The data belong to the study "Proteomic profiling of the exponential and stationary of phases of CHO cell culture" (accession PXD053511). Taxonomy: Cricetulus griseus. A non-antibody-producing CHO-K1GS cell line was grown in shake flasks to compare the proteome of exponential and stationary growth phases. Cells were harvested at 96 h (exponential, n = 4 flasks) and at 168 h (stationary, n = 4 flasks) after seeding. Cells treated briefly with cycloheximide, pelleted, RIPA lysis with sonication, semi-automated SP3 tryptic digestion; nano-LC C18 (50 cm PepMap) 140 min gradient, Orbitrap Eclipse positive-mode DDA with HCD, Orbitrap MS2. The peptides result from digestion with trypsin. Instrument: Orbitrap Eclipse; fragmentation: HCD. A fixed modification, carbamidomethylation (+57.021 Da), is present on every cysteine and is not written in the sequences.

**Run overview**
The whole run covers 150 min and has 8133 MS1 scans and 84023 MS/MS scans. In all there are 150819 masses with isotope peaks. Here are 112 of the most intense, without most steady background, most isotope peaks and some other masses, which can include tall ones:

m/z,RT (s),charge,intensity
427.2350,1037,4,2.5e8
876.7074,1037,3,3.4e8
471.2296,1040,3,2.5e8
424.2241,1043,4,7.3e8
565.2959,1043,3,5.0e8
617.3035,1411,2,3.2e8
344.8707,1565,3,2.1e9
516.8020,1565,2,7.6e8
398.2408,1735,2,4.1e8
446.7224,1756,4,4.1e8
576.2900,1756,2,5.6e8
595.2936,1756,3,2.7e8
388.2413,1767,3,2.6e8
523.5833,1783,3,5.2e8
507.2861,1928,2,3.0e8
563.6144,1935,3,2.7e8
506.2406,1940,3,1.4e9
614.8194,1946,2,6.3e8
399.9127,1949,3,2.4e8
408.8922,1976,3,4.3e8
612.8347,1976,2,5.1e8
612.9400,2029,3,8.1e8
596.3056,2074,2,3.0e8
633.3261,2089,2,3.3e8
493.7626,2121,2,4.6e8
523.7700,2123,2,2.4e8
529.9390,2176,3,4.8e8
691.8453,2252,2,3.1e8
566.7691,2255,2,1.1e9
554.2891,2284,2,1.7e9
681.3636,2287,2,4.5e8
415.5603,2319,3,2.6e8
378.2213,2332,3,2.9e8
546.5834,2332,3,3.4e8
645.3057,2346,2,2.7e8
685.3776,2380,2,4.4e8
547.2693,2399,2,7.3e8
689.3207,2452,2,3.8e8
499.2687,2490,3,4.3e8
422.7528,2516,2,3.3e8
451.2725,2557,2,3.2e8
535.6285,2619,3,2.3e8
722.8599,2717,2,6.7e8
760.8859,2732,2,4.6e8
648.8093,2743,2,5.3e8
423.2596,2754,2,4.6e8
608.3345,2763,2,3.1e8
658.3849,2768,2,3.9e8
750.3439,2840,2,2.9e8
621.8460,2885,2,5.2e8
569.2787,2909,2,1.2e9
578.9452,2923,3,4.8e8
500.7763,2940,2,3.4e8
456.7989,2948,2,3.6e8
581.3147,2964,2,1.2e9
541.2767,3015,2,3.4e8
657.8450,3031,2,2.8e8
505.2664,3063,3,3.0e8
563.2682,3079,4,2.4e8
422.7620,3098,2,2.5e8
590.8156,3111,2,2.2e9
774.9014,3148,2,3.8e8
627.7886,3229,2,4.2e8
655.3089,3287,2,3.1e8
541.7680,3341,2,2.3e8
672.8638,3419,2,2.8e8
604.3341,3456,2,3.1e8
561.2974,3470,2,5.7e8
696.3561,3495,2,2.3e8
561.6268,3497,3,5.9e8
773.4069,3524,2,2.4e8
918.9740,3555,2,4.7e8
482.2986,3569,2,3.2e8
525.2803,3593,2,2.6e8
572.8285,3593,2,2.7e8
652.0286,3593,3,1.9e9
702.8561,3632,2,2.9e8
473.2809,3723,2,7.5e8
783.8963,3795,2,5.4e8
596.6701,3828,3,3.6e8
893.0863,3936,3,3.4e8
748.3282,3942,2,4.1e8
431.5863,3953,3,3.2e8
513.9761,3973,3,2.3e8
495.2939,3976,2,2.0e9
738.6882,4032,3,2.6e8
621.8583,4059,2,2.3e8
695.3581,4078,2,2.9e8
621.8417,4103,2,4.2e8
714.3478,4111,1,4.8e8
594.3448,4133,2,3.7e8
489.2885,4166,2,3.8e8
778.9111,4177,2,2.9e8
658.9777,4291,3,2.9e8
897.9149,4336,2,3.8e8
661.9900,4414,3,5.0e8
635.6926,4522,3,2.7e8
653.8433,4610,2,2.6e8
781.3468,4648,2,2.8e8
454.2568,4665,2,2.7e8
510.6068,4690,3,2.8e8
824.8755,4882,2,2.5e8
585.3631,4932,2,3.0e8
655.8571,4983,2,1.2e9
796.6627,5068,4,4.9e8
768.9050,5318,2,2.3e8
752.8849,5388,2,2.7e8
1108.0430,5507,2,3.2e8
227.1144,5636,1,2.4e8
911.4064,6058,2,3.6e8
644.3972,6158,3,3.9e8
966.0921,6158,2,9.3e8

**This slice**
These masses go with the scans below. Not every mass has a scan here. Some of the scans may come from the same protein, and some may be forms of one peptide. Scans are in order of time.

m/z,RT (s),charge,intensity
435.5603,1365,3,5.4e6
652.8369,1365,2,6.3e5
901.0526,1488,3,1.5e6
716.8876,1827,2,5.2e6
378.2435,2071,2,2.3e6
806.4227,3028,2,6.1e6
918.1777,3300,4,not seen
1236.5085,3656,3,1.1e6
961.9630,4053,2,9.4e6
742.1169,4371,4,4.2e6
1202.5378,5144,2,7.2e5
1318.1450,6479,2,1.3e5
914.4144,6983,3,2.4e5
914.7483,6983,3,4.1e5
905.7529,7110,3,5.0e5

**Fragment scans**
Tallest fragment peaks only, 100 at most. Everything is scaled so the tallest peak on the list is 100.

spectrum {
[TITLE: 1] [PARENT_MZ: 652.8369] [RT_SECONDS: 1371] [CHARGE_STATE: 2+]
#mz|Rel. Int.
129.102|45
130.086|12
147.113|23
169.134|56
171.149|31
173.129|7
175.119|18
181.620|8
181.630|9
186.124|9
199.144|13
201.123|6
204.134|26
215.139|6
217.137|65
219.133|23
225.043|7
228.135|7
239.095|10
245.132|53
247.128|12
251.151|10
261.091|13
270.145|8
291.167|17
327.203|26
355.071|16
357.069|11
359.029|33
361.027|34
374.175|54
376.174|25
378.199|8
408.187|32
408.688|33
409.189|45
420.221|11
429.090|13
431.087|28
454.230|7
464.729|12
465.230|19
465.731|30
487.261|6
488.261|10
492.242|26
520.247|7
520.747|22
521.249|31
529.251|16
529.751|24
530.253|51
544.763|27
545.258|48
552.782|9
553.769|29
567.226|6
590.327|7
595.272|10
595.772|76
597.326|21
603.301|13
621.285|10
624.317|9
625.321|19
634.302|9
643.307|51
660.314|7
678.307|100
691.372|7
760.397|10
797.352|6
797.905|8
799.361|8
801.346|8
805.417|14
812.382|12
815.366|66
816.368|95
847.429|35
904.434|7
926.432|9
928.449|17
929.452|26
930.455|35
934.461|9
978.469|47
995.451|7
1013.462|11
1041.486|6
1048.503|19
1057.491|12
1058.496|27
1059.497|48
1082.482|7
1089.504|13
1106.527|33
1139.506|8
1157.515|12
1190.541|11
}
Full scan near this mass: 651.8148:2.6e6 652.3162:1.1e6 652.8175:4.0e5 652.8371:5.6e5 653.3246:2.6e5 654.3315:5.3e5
Candidates:
1) VVQMSNDDIKR	99%
Peak labels:
ion	m/z
a2	171.149
y1	175.119
b2	199.144
b3	327.203
y9-H2O++	544.763
y9-NH3++	545.258
y9++	553.769
y10++	603.301
y6	760.397
y7	847.429
y8	978.469
y9-NH3	1089.504
y9	1106.527

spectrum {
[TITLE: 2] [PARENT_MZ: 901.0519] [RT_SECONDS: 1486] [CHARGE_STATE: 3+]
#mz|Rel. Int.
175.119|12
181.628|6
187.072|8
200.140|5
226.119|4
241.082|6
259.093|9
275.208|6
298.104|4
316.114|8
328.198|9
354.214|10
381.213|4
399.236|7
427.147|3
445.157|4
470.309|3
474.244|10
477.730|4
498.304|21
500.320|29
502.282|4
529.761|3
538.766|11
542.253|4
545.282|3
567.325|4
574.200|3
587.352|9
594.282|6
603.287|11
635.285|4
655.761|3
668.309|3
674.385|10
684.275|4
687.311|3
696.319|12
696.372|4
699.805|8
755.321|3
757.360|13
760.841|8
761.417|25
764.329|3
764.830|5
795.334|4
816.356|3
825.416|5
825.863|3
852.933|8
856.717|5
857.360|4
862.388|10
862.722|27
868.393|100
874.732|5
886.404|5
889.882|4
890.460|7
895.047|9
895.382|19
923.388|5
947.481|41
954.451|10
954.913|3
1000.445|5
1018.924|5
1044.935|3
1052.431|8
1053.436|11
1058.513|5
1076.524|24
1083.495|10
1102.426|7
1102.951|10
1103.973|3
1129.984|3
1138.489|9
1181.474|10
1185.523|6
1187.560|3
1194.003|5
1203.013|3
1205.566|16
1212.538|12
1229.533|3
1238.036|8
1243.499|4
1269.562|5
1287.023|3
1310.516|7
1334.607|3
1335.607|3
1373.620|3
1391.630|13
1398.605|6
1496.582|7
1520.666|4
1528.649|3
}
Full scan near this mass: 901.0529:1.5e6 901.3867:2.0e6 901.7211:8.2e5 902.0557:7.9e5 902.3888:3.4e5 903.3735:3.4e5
Candidates:
1) KAQAVS(+79.97)EEEEEGEEEGESSSPQKK	99%
Peak labels:
ion	m/z
EG internal	187.072
b2	200.140
PQ internal	226.119
EE-H2O internal	241.082
EE internal	259.093
y2	275.208
EEG-H2O internal	298.104
EEG internal	316.114
b3	328.198
PQK internal	354.214
y7++	381.213
b4	399.236
EEEG internal	445.157
a5	470.309
y9++	474.244
b9-H3PO4++	477.730
b5	498.304
y4	500.320
y10-H2O++	529.761
y10++	538.766
b10-H3PO4++	542.253
b6-H3PO4	567.325
y5	587.352
y11-H2O++	594.282
y11++	603.287
b12-H3PO4++	635.285
b11++	655.761
y6	674.385
b12++	684.275
y13-H2O++	687.311
y13++	696.319
b7-H3PO4	696.372
b13-H3PO4++	699.805
y14++	760.841
y7	761.417
b14-H3PO4++	764.329
b14-H3PO4++ isotope	764.830
y15-H2O++	816.356
b8-H3PO4	825.416
b16-H3PO4++	857.360
precursor-H3PO4+++	868.393
y16++	889.882
y8	890.460
precursor-H2O+++	895.047
precursor-NH3+++	895.382
b8	923.388
y9	947.481
b9-H3PO4	954.451
y18++	1018.924
b9	1052.431
y19-H3PO4++	1053.436
y10-H2O	1058.513
y10	1076.524
b10-H3PO4	1083.495
y19++	1102.426
y21-H3PO4++	1138.489
b10	1181.474
y11-H2O	1187.560
y11	1205.566
b11-H3PO4	1212.538
y23-H3PO4++	1238.036
b12-H3PO4	1269.562
y23++	1287.023
b11	1310.516
y12	1334.607
y12 isotope	1335.607
y13-H2O	1373.620
y13	1391.630
b13-H3PO4	1398.605
b13	1496.582
y14	1520.666

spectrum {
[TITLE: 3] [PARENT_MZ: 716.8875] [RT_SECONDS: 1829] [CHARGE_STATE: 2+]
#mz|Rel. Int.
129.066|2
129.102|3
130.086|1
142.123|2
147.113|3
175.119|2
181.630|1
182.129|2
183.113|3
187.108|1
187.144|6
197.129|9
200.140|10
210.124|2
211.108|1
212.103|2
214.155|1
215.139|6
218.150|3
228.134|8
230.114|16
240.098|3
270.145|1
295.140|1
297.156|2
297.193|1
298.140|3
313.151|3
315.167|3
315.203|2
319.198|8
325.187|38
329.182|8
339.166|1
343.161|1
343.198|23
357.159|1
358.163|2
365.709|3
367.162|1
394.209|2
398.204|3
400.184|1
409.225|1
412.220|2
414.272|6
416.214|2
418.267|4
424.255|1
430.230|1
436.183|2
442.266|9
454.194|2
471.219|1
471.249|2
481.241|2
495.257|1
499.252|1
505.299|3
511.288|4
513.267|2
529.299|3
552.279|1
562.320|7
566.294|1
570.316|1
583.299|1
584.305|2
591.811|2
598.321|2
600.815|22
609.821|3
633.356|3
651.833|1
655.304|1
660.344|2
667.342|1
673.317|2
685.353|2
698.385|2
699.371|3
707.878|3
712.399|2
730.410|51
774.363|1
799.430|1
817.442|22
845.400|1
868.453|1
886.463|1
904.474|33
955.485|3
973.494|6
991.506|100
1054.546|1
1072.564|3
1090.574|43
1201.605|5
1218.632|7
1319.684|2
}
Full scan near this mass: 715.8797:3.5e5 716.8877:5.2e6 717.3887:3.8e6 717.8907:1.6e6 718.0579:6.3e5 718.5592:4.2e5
Candidates:
1) ITQVSSSPAGSVTAK	99%
Peak labels:
ion	m/z
AG internal	129.066
y1-H2O	129.102
y1-NH3	130.086
y1	147.113
VS internal	187.108
a2	187.144
b2-H2O	197.129
y2-H2O	200.140
TQ-H2O internal	212.103
b2	215.139
y2	218.150
QV internal	228.134
TQ internal	230.114
QVS-H2O internal	297.156
SPAG internal	313.151
QVS internal	315.167
a3	315.203
y3	319.198
b3-H2O	325.187
TQV internal	329.182
SSPA internal	343.161
b3	343.198
y8++	365.709
y9++	409.225
PAGSV internal	412.220
a4	414.272
TQVS internal	416.214
y4	418.267
b4-H2O	424.255
b4	442.266
y5	505.299
b5-H2O	511.288
PAGSVT internal	513.267
b5	529.299
y6	562.320
b6-H2O	598.321
y13-H2O++	600.815
y13++	609.821
y7	633.356
y14-NH3++	651.833
y14++	660.344
b7-H2O	685.353
precursor-H2O++	707.878
y8-H2O	712.399
y8	730.410
y9-H2O	799.430
y9	817.442
y10-H2O	886.463
y10	904.474
y11-H2O	973.494
y11	991.506
y12-H2O	1072.564
y12	1090.574
y13-NH3	1201.605
y13	1218.632
y14	1319.684

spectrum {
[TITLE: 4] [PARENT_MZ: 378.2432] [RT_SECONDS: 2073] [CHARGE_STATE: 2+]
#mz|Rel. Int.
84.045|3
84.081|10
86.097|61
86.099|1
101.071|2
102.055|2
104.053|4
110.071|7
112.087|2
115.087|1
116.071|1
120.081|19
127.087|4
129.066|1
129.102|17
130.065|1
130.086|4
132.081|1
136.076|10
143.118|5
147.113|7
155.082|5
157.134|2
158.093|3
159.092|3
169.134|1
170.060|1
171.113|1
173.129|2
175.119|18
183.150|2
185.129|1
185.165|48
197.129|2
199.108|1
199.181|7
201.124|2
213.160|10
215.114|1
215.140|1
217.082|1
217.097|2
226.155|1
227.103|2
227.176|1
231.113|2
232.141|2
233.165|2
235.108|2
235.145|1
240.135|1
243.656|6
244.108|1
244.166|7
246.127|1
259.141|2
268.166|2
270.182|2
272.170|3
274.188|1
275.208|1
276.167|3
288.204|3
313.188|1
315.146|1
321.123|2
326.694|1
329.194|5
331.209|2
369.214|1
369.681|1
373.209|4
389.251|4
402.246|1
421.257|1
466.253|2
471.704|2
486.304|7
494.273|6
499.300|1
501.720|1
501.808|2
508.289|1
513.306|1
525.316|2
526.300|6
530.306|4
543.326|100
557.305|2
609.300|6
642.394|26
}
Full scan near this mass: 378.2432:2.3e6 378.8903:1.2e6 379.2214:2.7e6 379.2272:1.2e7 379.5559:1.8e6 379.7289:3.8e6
Candidates:
1) IVGPLTR	99%
Peak labels:
ion	m/z
imm L/I	86.097
imm R-NH3	112.087
GP-CO internal	127.087
GP internal	155.082
y1-NH3	158.093
y1	175.119
a2	185.165
LT-H2O internal	197.129
b2	213.160
LT internal	215.140
y4-NH3++	235.145
y4++	243.656
y2-NH3	259.141
GPL internal	268.166
b3	270.182
y5++	272.170
y2	276.167
y6-NH3++	313.188
GPLT internal	369.214
y3	389.251
y4	486.304
y5-H2O	525.316
y5-NH3	526.300
y5	543.326
y6	642.394

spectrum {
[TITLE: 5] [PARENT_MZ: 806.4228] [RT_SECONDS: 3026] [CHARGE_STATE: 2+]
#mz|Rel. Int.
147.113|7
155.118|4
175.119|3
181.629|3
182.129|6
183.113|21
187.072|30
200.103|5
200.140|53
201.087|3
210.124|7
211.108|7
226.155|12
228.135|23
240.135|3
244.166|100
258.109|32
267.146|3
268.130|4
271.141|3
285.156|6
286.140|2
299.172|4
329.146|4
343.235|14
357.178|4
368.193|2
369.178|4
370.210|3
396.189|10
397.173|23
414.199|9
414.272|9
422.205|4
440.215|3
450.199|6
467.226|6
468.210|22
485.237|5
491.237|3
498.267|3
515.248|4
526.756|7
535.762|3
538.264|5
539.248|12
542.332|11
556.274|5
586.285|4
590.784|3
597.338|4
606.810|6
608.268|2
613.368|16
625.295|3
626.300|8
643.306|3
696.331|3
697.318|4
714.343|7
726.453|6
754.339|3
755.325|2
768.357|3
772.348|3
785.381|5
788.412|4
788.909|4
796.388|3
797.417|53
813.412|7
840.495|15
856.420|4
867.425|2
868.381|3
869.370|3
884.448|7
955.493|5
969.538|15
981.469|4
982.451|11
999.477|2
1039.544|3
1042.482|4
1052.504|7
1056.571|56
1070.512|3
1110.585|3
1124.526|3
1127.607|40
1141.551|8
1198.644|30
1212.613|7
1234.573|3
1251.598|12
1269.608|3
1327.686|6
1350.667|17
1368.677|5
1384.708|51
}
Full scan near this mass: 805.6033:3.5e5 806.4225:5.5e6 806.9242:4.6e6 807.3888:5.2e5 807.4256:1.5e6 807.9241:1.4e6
Candidates:
1) QVGEAASENLAQAVPK	99%
Peak labels:
ion	m/z
y1	147.113
GE internal	187.072
AQ internal	200.103
a2	200.140
EA internal	201.087
b2-H2O	210.124
b2-NH3	211.108
y2-H2O	226.155
b2	228.135
y2	244.166
GEA internal	258.109
b3-H2O	267.146
b3-NH3	268.130
AQA internal	271.141
b3	285.156
VGE internal	286.140
NLA internal	299.172
GEAA internal	329.146
y3	343.235
ENL internal	357.178
AQAV internal	370.210
b4-H2O	396.189
b4-NH3	397.173
b4	414.199
y4	414.272
b5-H2O	467.226
b5-NH3	468.210
b5	485.237
b6-H2O	538.264
b6-NH3	539.248
y5	542.332
b6	556.274
y6	613.368
b7-H2O	625.295
b7	643.306
y7	726.453
b8-H2O	754.339
b8-NH3	755.325
b8	772.348
precursor-H2O++	797.417
y8	840.495
b9-H2O	868.381
b9-NH3	869.370
y9	969.538
b10-H2O	981.469
b10-NH3	982.451
b10	999.477
y10-NH3	1039.544
b11-H2O	1052.504
y10	1056.571
b11	1070.512
y11-NH3	1110.585
y11	1127.607
y12	1198.644
b13-H2O	1251.598
b13	1269.608
y13	1327.686
b14-H2O	1350.667
b14	1368.677
y14	1384.708

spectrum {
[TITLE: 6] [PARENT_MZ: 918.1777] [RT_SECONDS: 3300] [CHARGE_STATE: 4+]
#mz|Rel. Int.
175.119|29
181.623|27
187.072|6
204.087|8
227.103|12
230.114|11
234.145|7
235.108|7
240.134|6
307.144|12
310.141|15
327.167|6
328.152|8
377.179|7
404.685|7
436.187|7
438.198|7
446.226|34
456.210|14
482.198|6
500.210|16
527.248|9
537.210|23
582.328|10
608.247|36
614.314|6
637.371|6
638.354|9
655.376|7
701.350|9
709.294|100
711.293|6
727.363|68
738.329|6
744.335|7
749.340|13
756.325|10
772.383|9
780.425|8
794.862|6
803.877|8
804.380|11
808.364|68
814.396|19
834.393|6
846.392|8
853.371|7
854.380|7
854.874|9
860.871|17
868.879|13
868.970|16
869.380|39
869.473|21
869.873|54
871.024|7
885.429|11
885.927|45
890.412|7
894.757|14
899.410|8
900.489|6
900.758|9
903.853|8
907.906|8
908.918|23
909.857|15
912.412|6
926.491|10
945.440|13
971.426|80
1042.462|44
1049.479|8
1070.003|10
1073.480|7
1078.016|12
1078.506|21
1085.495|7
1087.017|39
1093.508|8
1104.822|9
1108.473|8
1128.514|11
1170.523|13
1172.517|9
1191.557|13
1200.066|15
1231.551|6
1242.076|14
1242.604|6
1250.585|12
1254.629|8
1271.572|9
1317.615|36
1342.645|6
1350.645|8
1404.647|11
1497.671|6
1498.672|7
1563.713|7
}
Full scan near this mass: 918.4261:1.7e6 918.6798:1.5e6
Candidates:
1) QKDALVAAEGSTAQDEVKDSEPETQAYVTACSDR	90%
Peak labels:
ion	m/z
y1	175.119
b2-NH3	240.134
PET-H2O internal	310.141
PET internal	328.152
y3	377.179
y7++	404.685
PETQ internal	456.210
PETQA internal	527.248
y4	537.210
y5	608.247
b6-H2O	637.371
b6-NH3	638.354
b6	655.376
y6	709.294
y13++	749.340
b8-NH3	780.425
y7	808.364
b9	926.491
y8	971.426
y9	1042.462
b21-H2O++	1078.016
b21-NH3++	1078.506
b21++	1087.017
y10	1170.523
b23-NH3++	1191.557
b23++	1200.066
b24-NH3++	1242.076
b24++	1250.585
y11	1271.572
y13	1497.671
y13 isotope	1498.672

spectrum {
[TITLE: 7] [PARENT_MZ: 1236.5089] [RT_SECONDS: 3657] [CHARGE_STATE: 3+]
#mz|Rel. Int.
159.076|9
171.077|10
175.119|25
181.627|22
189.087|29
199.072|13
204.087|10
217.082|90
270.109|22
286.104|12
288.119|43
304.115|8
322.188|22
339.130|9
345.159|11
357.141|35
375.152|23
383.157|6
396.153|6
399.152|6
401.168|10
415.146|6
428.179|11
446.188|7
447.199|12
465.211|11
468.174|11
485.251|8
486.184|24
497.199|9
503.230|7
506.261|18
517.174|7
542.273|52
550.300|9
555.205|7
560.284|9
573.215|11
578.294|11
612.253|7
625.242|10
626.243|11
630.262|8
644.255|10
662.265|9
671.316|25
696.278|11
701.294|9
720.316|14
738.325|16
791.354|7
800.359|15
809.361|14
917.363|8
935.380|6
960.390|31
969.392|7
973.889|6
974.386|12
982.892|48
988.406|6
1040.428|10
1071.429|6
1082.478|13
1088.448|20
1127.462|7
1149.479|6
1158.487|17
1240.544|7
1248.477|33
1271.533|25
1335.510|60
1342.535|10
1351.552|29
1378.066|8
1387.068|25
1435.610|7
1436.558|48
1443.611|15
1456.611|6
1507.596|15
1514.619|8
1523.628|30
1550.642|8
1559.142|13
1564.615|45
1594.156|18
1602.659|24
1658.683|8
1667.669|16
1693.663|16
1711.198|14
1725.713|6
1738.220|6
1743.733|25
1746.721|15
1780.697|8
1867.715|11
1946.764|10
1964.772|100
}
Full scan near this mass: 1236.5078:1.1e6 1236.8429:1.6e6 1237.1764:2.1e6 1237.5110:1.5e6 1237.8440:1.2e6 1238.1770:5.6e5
Candidates:
1) SEASESACLACPEHTLPSSEGATSCQCEEGYFR	99%
Peak labels:
ion	m/z
AS internal	159.076
y1	175.119
a2	189.087
b2-H2O	199.072
b2	217.082
b3-H2O	270.109
SES-H2O internal	286.104
b3	288.119
SES internal	304.115
y2	322.188
ACL internal	345.159
b4-H2O	357.141
b4	375.152
PSSE internal	401.168
PEHT internal	465.211
y3	485.251
b5-H2O	486.184
y4	542.273
b6-H2O	573.215
PEHTL internal	578.294
b7-H2O	644.255
b7	662.265
y5	671.316
y6	800.359
b9-H2O	917.363
b9	935.380
y7	960.390
y17-H2O++	973.889
y17-NH3++	974.386
y17++	982.892
b10-H2O	988.406
y8-NH3	1071.429
y8	1088.448
y20-H2O++	1149.479
y20++	1158.487
y9	1248.477
y22++	1271.533
y10	1335.510
y23-H2O++	1342.535
y23++	1351.552
y24-H2O++	1378.066
y24++	1387.068
y11	1436.558
y25++	1443.611
y12	1507.596
y26-H2O++	1514.619
y26++	1523.628
y27-NH3++	1550.642
y27++	1559.142
y13	1564.615
y28-NH3++	1594.156
y28++	1602.659
y29-NH3++	1658.683
y14	1693.663
b16-H2O	1725.713
b16	1743.733
y15	1780.697
y16	1867.715
y17-H2O	1946.764
y17	1964.772

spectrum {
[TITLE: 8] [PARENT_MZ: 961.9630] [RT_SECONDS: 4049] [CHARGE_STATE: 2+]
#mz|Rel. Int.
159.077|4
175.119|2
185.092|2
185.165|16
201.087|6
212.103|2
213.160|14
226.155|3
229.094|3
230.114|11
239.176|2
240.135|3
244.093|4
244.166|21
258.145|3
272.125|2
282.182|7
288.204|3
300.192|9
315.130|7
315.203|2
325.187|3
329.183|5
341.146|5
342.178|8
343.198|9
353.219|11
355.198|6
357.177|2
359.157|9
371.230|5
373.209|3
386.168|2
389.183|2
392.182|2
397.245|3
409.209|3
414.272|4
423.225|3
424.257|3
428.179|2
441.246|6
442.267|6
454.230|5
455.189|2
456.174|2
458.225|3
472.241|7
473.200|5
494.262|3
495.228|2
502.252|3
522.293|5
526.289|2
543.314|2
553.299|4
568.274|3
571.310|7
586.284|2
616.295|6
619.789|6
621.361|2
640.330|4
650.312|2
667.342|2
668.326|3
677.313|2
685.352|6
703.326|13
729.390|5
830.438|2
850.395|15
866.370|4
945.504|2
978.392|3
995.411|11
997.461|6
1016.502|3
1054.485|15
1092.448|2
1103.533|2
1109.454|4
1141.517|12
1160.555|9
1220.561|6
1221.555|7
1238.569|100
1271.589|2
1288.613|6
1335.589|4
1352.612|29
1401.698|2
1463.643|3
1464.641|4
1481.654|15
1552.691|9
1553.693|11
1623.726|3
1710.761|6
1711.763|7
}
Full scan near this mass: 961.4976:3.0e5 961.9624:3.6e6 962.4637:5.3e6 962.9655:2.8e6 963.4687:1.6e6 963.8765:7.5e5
Candidates:
1) LVSAAENPSGFFSNEEPK	99%
Peak labels:
ion	m/z
SA internal	159.077
PS internal	185.092
a2	185.165
AE internal	201.087
NP internal	212.103
b2	213.160
y2-H2O	226.155
SAA internal	230.114
VSA-H2O internal	240.135
EN internal	244.093
y2	244.166
VSA internal	258.145
AAE internal	272.125
b3-H2O	282.182
b3	300.192
AEN internal	315.130
VSAA internal	329.183
ENP internal	341.146
b4-H2O	353.219
y3-H2O	355.198
SAAE internal	359.157
b4	371.230
y3	373.209
AAEN internal	386.168
PSGF internal	389.183
a5	414.272
b5-H2O	424.257
ENPS internal	428.179
b5	442.267
y4	502.252
a6	543.314
b6-H2O	553.299
b6	571.310
y5	616.295
y11++	619.789
b7-H2O	667.342
b7-NH3	668.326
b7	685.352
y6	703.326
y7	850.395
y8	997.461
y9	1054.485
y10	1141.517
y11-H2O	1220.561
y11-H2O isotope	1221.555
y11	1238.569
y12-NH3	1335.589
y12	1352.612
y13-H2O	1463.643
y13-NH3	1464.641
y13	1481.654
y14	1552.691
y14 isotope	1553.693
y15	1623.726
y16	1710.761
y16 isotope	1711.763
Further peaks fit a co-eluting peptide: MLDYLQGSGETPQTDIR, 2+, precursor 962.46. Ions: y1 175.119, y2 288.204, y6 729.390, y7 830.438, y9 1016.502, y10 1103.533, y11 1160.555, y12 1288.613, y13 1401.698

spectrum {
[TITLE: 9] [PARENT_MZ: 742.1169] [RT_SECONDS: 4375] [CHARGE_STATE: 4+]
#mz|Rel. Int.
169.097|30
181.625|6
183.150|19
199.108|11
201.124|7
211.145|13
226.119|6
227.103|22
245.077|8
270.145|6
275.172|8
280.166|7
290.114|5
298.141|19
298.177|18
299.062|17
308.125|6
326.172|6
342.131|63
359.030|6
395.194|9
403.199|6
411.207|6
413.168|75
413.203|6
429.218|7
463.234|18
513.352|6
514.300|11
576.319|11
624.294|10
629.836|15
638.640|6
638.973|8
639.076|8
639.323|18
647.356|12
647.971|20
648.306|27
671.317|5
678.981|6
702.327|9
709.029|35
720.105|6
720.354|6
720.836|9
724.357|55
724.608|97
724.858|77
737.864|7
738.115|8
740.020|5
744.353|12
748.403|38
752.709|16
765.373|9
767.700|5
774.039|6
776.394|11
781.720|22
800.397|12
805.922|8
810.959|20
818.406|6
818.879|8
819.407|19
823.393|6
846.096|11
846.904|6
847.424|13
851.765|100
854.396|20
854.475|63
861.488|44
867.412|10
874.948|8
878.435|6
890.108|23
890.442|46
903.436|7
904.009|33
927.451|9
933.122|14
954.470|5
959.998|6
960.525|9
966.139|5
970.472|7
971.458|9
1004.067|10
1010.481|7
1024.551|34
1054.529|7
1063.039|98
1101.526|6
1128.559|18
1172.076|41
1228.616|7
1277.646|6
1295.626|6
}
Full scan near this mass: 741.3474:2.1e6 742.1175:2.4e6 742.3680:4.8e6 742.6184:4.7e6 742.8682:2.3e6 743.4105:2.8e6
Candidates:
1) APEDPLSMPCTRPPSAPHYLTAIGMGAK	99%
Peak labels:
ion	m/z
b2	169.097
PL-CO internal	183.150
PE-CO internal	199.108
y2-NH3	201.124
PL internal	211.145
PE internal	227.103
ED internal	245.077
a3	270.145
y3	275.172
PLS-H2O internal	280.166
b3	298.141
PLS internal	298.177
DPL internal	326.172
PED internal	342.131
b4	413.168
DPLS internal	413.203
PLSM internal	429.218
y5	463.234
y6	576.319
y12++	629.836
y7	647.356
b18+++	647.971
b18+++ isotope	648.306
b19+++	702.327
y20+++	709.029
y27++++	724.357
y27++++ isotope	724.608
y27++++ 2nd isotope	724.858
precursor-NH3++++	737.864
precursor-NH3++++ isotope	738.115
b20+++	740.020
y8	748.403
y21+++	752.709
y22+++	781.720
y16++	805.922
b15++	818.879
y23+++	819.407
y24+++	851.765
b16++	854.396
y9	861.488
y25+++	890.108
y25+++ isotope	890.442
y26+++	933.122
b18++	971.458
y10	1024.551
y20-NH3++	1054.529
y20++	1063.039
y21++	1128.559
y22++	1172.076
y23++	1228.616

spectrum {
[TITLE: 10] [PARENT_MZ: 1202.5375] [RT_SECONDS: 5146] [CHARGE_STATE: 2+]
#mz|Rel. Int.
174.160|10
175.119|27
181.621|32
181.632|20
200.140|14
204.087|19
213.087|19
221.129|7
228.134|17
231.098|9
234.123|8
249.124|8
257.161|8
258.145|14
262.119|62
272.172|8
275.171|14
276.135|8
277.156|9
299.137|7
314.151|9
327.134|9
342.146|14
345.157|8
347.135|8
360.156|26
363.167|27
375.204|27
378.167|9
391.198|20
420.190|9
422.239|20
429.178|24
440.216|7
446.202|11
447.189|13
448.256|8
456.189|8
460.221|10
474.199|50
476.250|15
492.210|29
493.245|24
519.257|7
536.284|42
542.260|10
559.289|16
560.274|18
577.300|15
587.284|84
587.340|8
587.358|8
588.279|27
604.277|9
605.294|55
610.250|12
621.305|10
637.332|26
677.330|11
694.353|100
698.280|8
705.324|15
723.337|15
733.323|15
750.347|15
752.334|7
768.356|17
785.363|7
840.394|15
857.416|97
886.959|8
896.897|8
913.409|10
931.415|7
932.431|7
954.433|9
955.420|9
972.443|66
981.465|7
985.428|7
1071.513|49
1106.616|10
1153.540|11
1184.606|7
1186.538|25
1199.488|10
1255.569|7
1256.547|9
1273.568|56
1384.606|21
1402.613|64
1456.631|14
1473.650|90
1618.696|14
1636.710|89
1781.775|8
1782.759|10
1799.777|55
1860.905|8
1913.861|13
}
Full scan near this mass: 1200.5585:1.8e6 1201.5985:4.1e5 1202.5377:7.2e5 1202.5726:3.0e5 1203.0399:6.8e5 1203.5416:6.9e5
Candidates:
1) ETFNLYYAESDVDYGTNFQK	99%
Peak labels:
ion	m/z
NL-CO internal	200.140
b2-H2O	213.087
TF-CO internal	221.129
NL internal	228.134
b2	231.098
FN-CO internal	234.123
TF internal	249.124
y2-H2O	257.161
y2-NH3	258.145
FN internal	262.119
y2	275.171
FQ internal	276.135
LY internal	277.156
YY-CO internal	299.137
YY internal	327.134
TFN-H2O internal	345.157
b3-H2O	360.156
TFN internal	363.167
FNL internal	375.204
b3	378.167
NLY internal	391.198
GTNF internal	420.190
y3	422.239
LYY internal	440.216
b4-H2O	474.199
TFNL internal	476.250
b4	492.210
y4-NH3	519.257
y4	536.284
a5	577.300
b5-H2O	587.284
b5	605.294
y5	637.332
y6-NH3	677.330
y6	694.353
b6-H2O	750.347
b6	768.356
y7-NH3	840.394
y7	857.416
b7-H2O	913.409
b7	931.415
y8-H2O	954.433
y8-NH3	955.420
y8	972.443
b8-NH3	985.428
y9	1071.513
y10	1186.538
y11-H2O	1255.569
y11-NH3	1256.547
y11	1273.568
y12-H2O	1384.606
y12	1402.613
y13-NH3	1456.631
y13	1473.650
y14-H2O	1618.696
y14	1636.710
y15-H2O	1781.775
y15-NH3	1782.759
y15	1799.777

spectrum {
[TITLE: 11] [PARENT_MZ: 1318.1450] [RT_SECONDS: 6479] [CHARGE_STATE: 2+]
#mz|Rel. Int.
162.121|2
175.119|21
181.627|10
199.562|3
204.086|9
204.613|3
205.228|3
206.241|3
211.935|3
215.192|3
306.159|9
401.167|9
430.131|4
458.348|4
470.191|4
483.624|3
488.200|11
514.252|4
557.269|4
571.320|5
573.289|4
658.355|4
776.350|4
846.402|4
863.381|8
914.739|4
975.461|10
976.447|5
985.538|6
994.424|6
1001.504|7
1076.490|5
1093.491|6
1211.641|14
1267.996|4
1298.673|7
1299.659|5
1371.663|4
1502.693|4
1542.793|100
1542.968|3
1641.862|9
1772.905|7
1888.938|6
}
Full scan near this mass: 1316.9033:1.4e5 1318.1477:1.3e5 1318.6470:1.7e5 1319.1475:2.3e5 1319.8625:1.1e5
Candidates:
1) SPSTDIFDMVPFSPISQQSPTPTR	90%
Peak labels:
ion	m/z
y1	175.119
PSTD internal	401.167
b5-H2O	470.191
b5	488.200
PSTDI internal	514.252
y5	571.320
y6	658.355
b8	863.381
b9	994.424
y9	1001.504
b10	1093.491
y11	1211.641
y12	1298.673
y14	1542.793
y15	1641.862
y16	1772.905

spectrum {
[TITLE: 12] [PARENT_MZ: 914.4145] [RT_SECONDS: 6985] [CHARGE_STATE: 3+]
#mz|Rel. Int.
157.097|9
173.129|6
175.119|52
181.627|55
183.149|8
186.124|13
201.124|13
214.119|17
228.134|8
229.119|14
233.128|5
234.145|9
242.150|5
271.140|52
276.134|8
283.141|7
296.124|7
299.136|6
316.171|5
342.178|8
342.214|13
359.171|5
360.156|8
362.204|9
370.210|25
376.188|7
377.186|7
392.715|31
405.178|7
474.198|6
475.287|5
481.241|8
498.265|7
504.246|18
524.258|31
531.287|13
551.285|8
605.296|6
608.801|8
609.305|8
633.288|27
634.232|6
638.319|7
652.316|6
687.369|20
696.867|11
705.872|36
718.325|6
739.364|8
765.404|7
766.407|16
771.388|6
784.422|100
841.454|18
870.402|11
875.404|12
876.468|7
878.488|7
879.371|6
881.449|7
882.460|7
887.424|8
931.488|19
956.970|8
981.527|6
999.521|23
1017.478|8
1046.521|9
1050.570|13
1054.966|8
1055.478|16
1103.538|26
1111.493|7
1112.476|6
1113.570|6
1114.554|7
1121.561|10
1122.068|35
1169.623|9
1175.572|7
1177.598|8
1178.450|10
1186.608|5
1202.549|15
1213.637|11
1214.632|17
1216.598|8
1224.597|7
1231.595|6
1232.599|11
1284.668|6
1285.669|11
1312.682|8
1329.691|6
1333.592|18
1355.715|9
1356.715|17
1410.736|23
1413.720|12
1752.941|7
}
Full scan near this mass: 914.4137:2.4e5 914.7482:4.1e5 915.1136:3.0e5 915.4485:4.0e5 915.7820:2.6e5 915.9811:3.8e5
Candidates:
1) DLFGAEPFDPFNCGAGDFPPDIQSK	99%
Peak labels:
ion	m/z
a2	201.124
b2	229.119
y2	234.145
FGA internal	276.134
PFN internal	359.171
PFD internal	360.156
y3	362.204
b3	376.188
y7++	392.715
FGAE internal	405.178
DPFN internal	474.198
y4	475.287
b5	504.246
PPDIQ internal	551.285
a6	605.296
b6	633.288
PPDIQS internal	638.319
y6	687.369
PFDPFN internal	718.325
y7-H2O	766.407
y7	784.422
y16++	875.404
y8	931.488
y9	1046.521
y19++	1054.966
y10	1103.538
y12	1231.595

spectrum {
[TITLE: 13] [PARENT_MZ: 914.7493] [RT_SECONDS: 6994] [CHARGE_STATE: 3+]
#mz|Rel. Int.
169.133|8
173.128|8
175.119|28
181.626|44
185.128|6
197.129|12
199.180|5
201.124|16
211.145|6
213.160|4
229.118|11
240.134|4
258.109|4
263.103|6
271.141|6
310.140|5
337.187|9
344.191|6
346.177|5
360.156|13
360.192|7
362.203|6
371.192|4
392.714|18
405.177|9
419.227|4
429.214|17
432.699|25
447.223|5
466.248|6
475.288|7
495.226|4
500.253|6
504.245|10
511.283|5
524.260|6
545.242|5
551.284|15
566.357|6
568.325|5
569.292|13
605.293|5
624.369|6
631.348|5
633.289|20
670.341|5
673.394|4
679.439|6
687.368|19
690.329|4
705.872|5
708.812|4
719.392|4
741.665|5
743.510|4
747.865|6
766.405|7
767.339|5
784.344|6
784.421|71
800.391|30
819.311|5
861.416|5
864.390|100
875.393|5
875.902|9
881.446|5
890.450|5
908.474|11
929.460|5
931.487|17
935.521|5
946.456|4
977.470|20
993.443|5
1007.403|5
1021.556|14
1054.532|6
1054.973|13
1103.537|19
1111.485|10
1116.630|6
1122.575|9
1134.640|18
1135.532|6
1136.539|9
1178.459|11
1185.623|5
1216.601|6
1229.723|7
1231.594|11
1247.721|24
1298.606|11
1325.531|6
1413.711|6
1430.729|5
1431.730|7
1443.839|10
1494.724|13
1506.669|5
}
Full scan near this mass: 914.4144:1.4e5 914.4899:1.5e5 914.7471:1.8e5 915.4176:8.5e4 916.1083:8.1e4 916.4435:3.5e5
Candidates:
1) DLFGAEPFDPFNCGAGDFPPDIQSK as its M+1 isotope	90%
Peak labels:
ion	m/z
a2	201.124
b2	229.118
GAE internal	258.109
PPD internal	310.140
y6++	344.191
PFD internal	360.156
y3	362.203
y7++	392.714
FGAE internal	405.177
y8++	466.248
y4	475.288
b5	504.245
PPDIQ internal	551.284
a6	605.293
b6	633.289
y6-NH3	670.341
y6	687.368
y7-H2O	766.405
y7	784.421
y16++	875.393
y16++ isotope	875.902
y8	931.487
y19++	1054.973
y10	1103.537
y12	1231.594

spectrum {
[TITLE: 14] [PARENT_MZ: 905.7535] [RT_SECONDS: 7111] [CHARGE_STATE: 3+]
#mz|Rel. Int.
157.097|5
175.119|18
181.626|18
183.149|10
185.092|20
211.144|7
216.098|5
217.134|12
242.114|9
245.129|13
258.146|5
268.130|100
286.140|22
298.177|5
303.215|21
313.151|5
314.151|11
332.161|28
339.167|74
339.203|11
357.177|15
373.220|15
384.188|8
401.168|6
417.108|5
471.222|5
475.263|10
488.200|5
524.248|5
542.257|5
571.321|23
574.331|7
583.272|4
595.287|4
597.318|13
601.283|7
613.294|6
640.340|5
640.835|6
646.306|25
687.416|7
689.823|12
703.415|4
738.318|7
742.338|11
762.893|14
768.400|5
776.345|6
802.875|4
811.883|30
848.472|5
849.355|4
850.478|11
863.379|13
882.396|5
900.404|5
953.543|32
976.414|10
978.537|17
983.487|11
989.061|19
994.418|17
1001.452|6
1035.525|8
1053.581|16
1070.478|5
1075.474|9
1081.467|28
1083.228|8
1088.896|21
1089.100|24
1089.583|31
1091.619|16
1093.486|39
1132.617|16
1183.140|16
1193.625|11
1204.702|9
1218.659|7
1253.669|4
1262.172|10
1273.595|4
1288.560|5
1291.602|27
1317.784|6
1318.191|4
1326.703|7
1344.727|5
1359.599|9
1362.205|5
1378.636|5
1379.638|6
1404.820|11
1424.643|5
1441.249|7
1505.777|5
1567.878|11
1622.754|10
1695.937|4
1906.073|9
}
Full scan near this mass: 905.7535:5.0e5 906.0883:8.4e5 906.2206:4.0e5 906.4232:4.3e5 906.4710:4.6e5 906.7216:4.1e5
Relative to scan 11, the neutral mass is about 79.96 Da heavier. Recurring here: scan 11's b5, b8, b9, b10, y1 and y5. Shifted by that mass: scan 11's y6 to 738.318, y9 to 1081.467, y11 to 1291.602, y12 to 1378.636, y14 to 1622.754.
Candidates:
1) SPSTDIFDMVPFSPISQQS(+79.97)PTPTR	98%
Peak labels:
ion	m/z
a2	157.097
y1	175.119
b2	185.092
PST-H2O internal	268.130
PST internal	286.140
SPI internal	298.177
PFS-H2O internal	314.151
PFS internal	332.161
y3	373.220
PSTD internal	401.168
b5	488.200
y5	571.321
b6-H2O	583.272
y11-H3PO4++	597.318
b6	601.283
y6-H3PO4	640.340
y12-H3PO4++	640.835
y11++	646.306
y12++	689.823
y6	738.318
y14-H3PO4++	762.893
y7-H3PO4	768.400
y14-H2O++	802.875
y14++	811.883
y7-NH3	849.355
b8	863.379
b9-H2O	976.414
y9-H3PO4	983.487
b9	994.418
b10-H2O	1075.474
y9	1081.467
b10	1093.486
y11-H3PO4	1193.625
y11-H2O	1273.595
y11	1291.602
y12	1378.636
y12 isotope	1379.638
b13	1424.643
y14	1622.754

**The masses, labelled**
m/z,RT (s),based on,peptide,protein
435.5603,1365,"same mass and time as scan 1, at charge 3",VVQMSNDDIKR,Epha2
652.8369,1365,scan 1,VVQMSNDDIKR,Epha2
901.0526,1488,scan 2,KAQAVS(+79.97)EEEEEGEEEGESSSPQKK,Ddx24
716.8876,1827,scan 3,ITQVSSSPAGSVTAK,PTB domain-containing engulfment adapter protein 1 (A0A061IF67)
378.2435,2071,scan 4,IVGPLTR,Epha2
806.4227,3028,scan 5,QVGEAASENLAQAVPK,Ddx24
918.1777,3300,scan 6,QKDALVAAEGSTAQDEVKDSEPETQAYVTACSDR,Ddx24
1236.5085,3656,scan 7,SEASESACLACPEHTLPSSEGATSCQCEEGYFR,Epha2
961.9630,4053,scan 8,LVSAAENPSGFFSNEEPK,Ddx24
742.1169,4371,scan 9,APEDPLSMPCTRPPSAPHYLTAIGMGAK,Epha2
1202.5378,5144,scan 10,ETFNLYYAESDVDYGTNFQK,Epha2
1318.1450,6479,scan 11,SPSTDIFDMVPFSPISQQSPTPTR,PTB domain-containing engulfment adapter protein 1 (A0A061IF67)
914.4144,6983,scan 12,DLFGAEPFDPFNCGAGDFPPDIQSK,PTB domain-containing engulfment adapter protein 1 (A0A061IF67)
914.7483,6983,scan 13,DLFGAEPFDPFNCGAGDFPPDIQSK as its M+1 isotope,PTB domain-containing engulfment adapter protein 1 (A0A061IF67)
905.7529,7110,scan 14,SPSTDIFDMVPFSPISQQS(+79.97)PTPTR,PTB domain-containing engulfment adapter protein 1 (A0A061IF67)

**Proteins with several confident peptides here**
- Scans 1, 4, 7, 9 and 10: 5 peptides of Ephrin type-A receptor 2 (Epha2, A0A9J7FB39). These scans cover residues 116-135, 168-174, 284-344 and 937-947 of its 977 residues.
- Scans 2, 5, 6 and 8: 4 peptides of ATP-dependent RNA helicase (Ddx24, A0A8C2LMX8). These scans cover residues 94-111, 114-137 and 143-192 of its 889 residues.
- Scans 3, 11, 12, 13 and 14: 3 peptides of PTB domain-containing engulfment adapter protein 1 (H671_2g5668, A0A061IF67). These scans cover residues 196-234 and 252-276 of its 312 residues.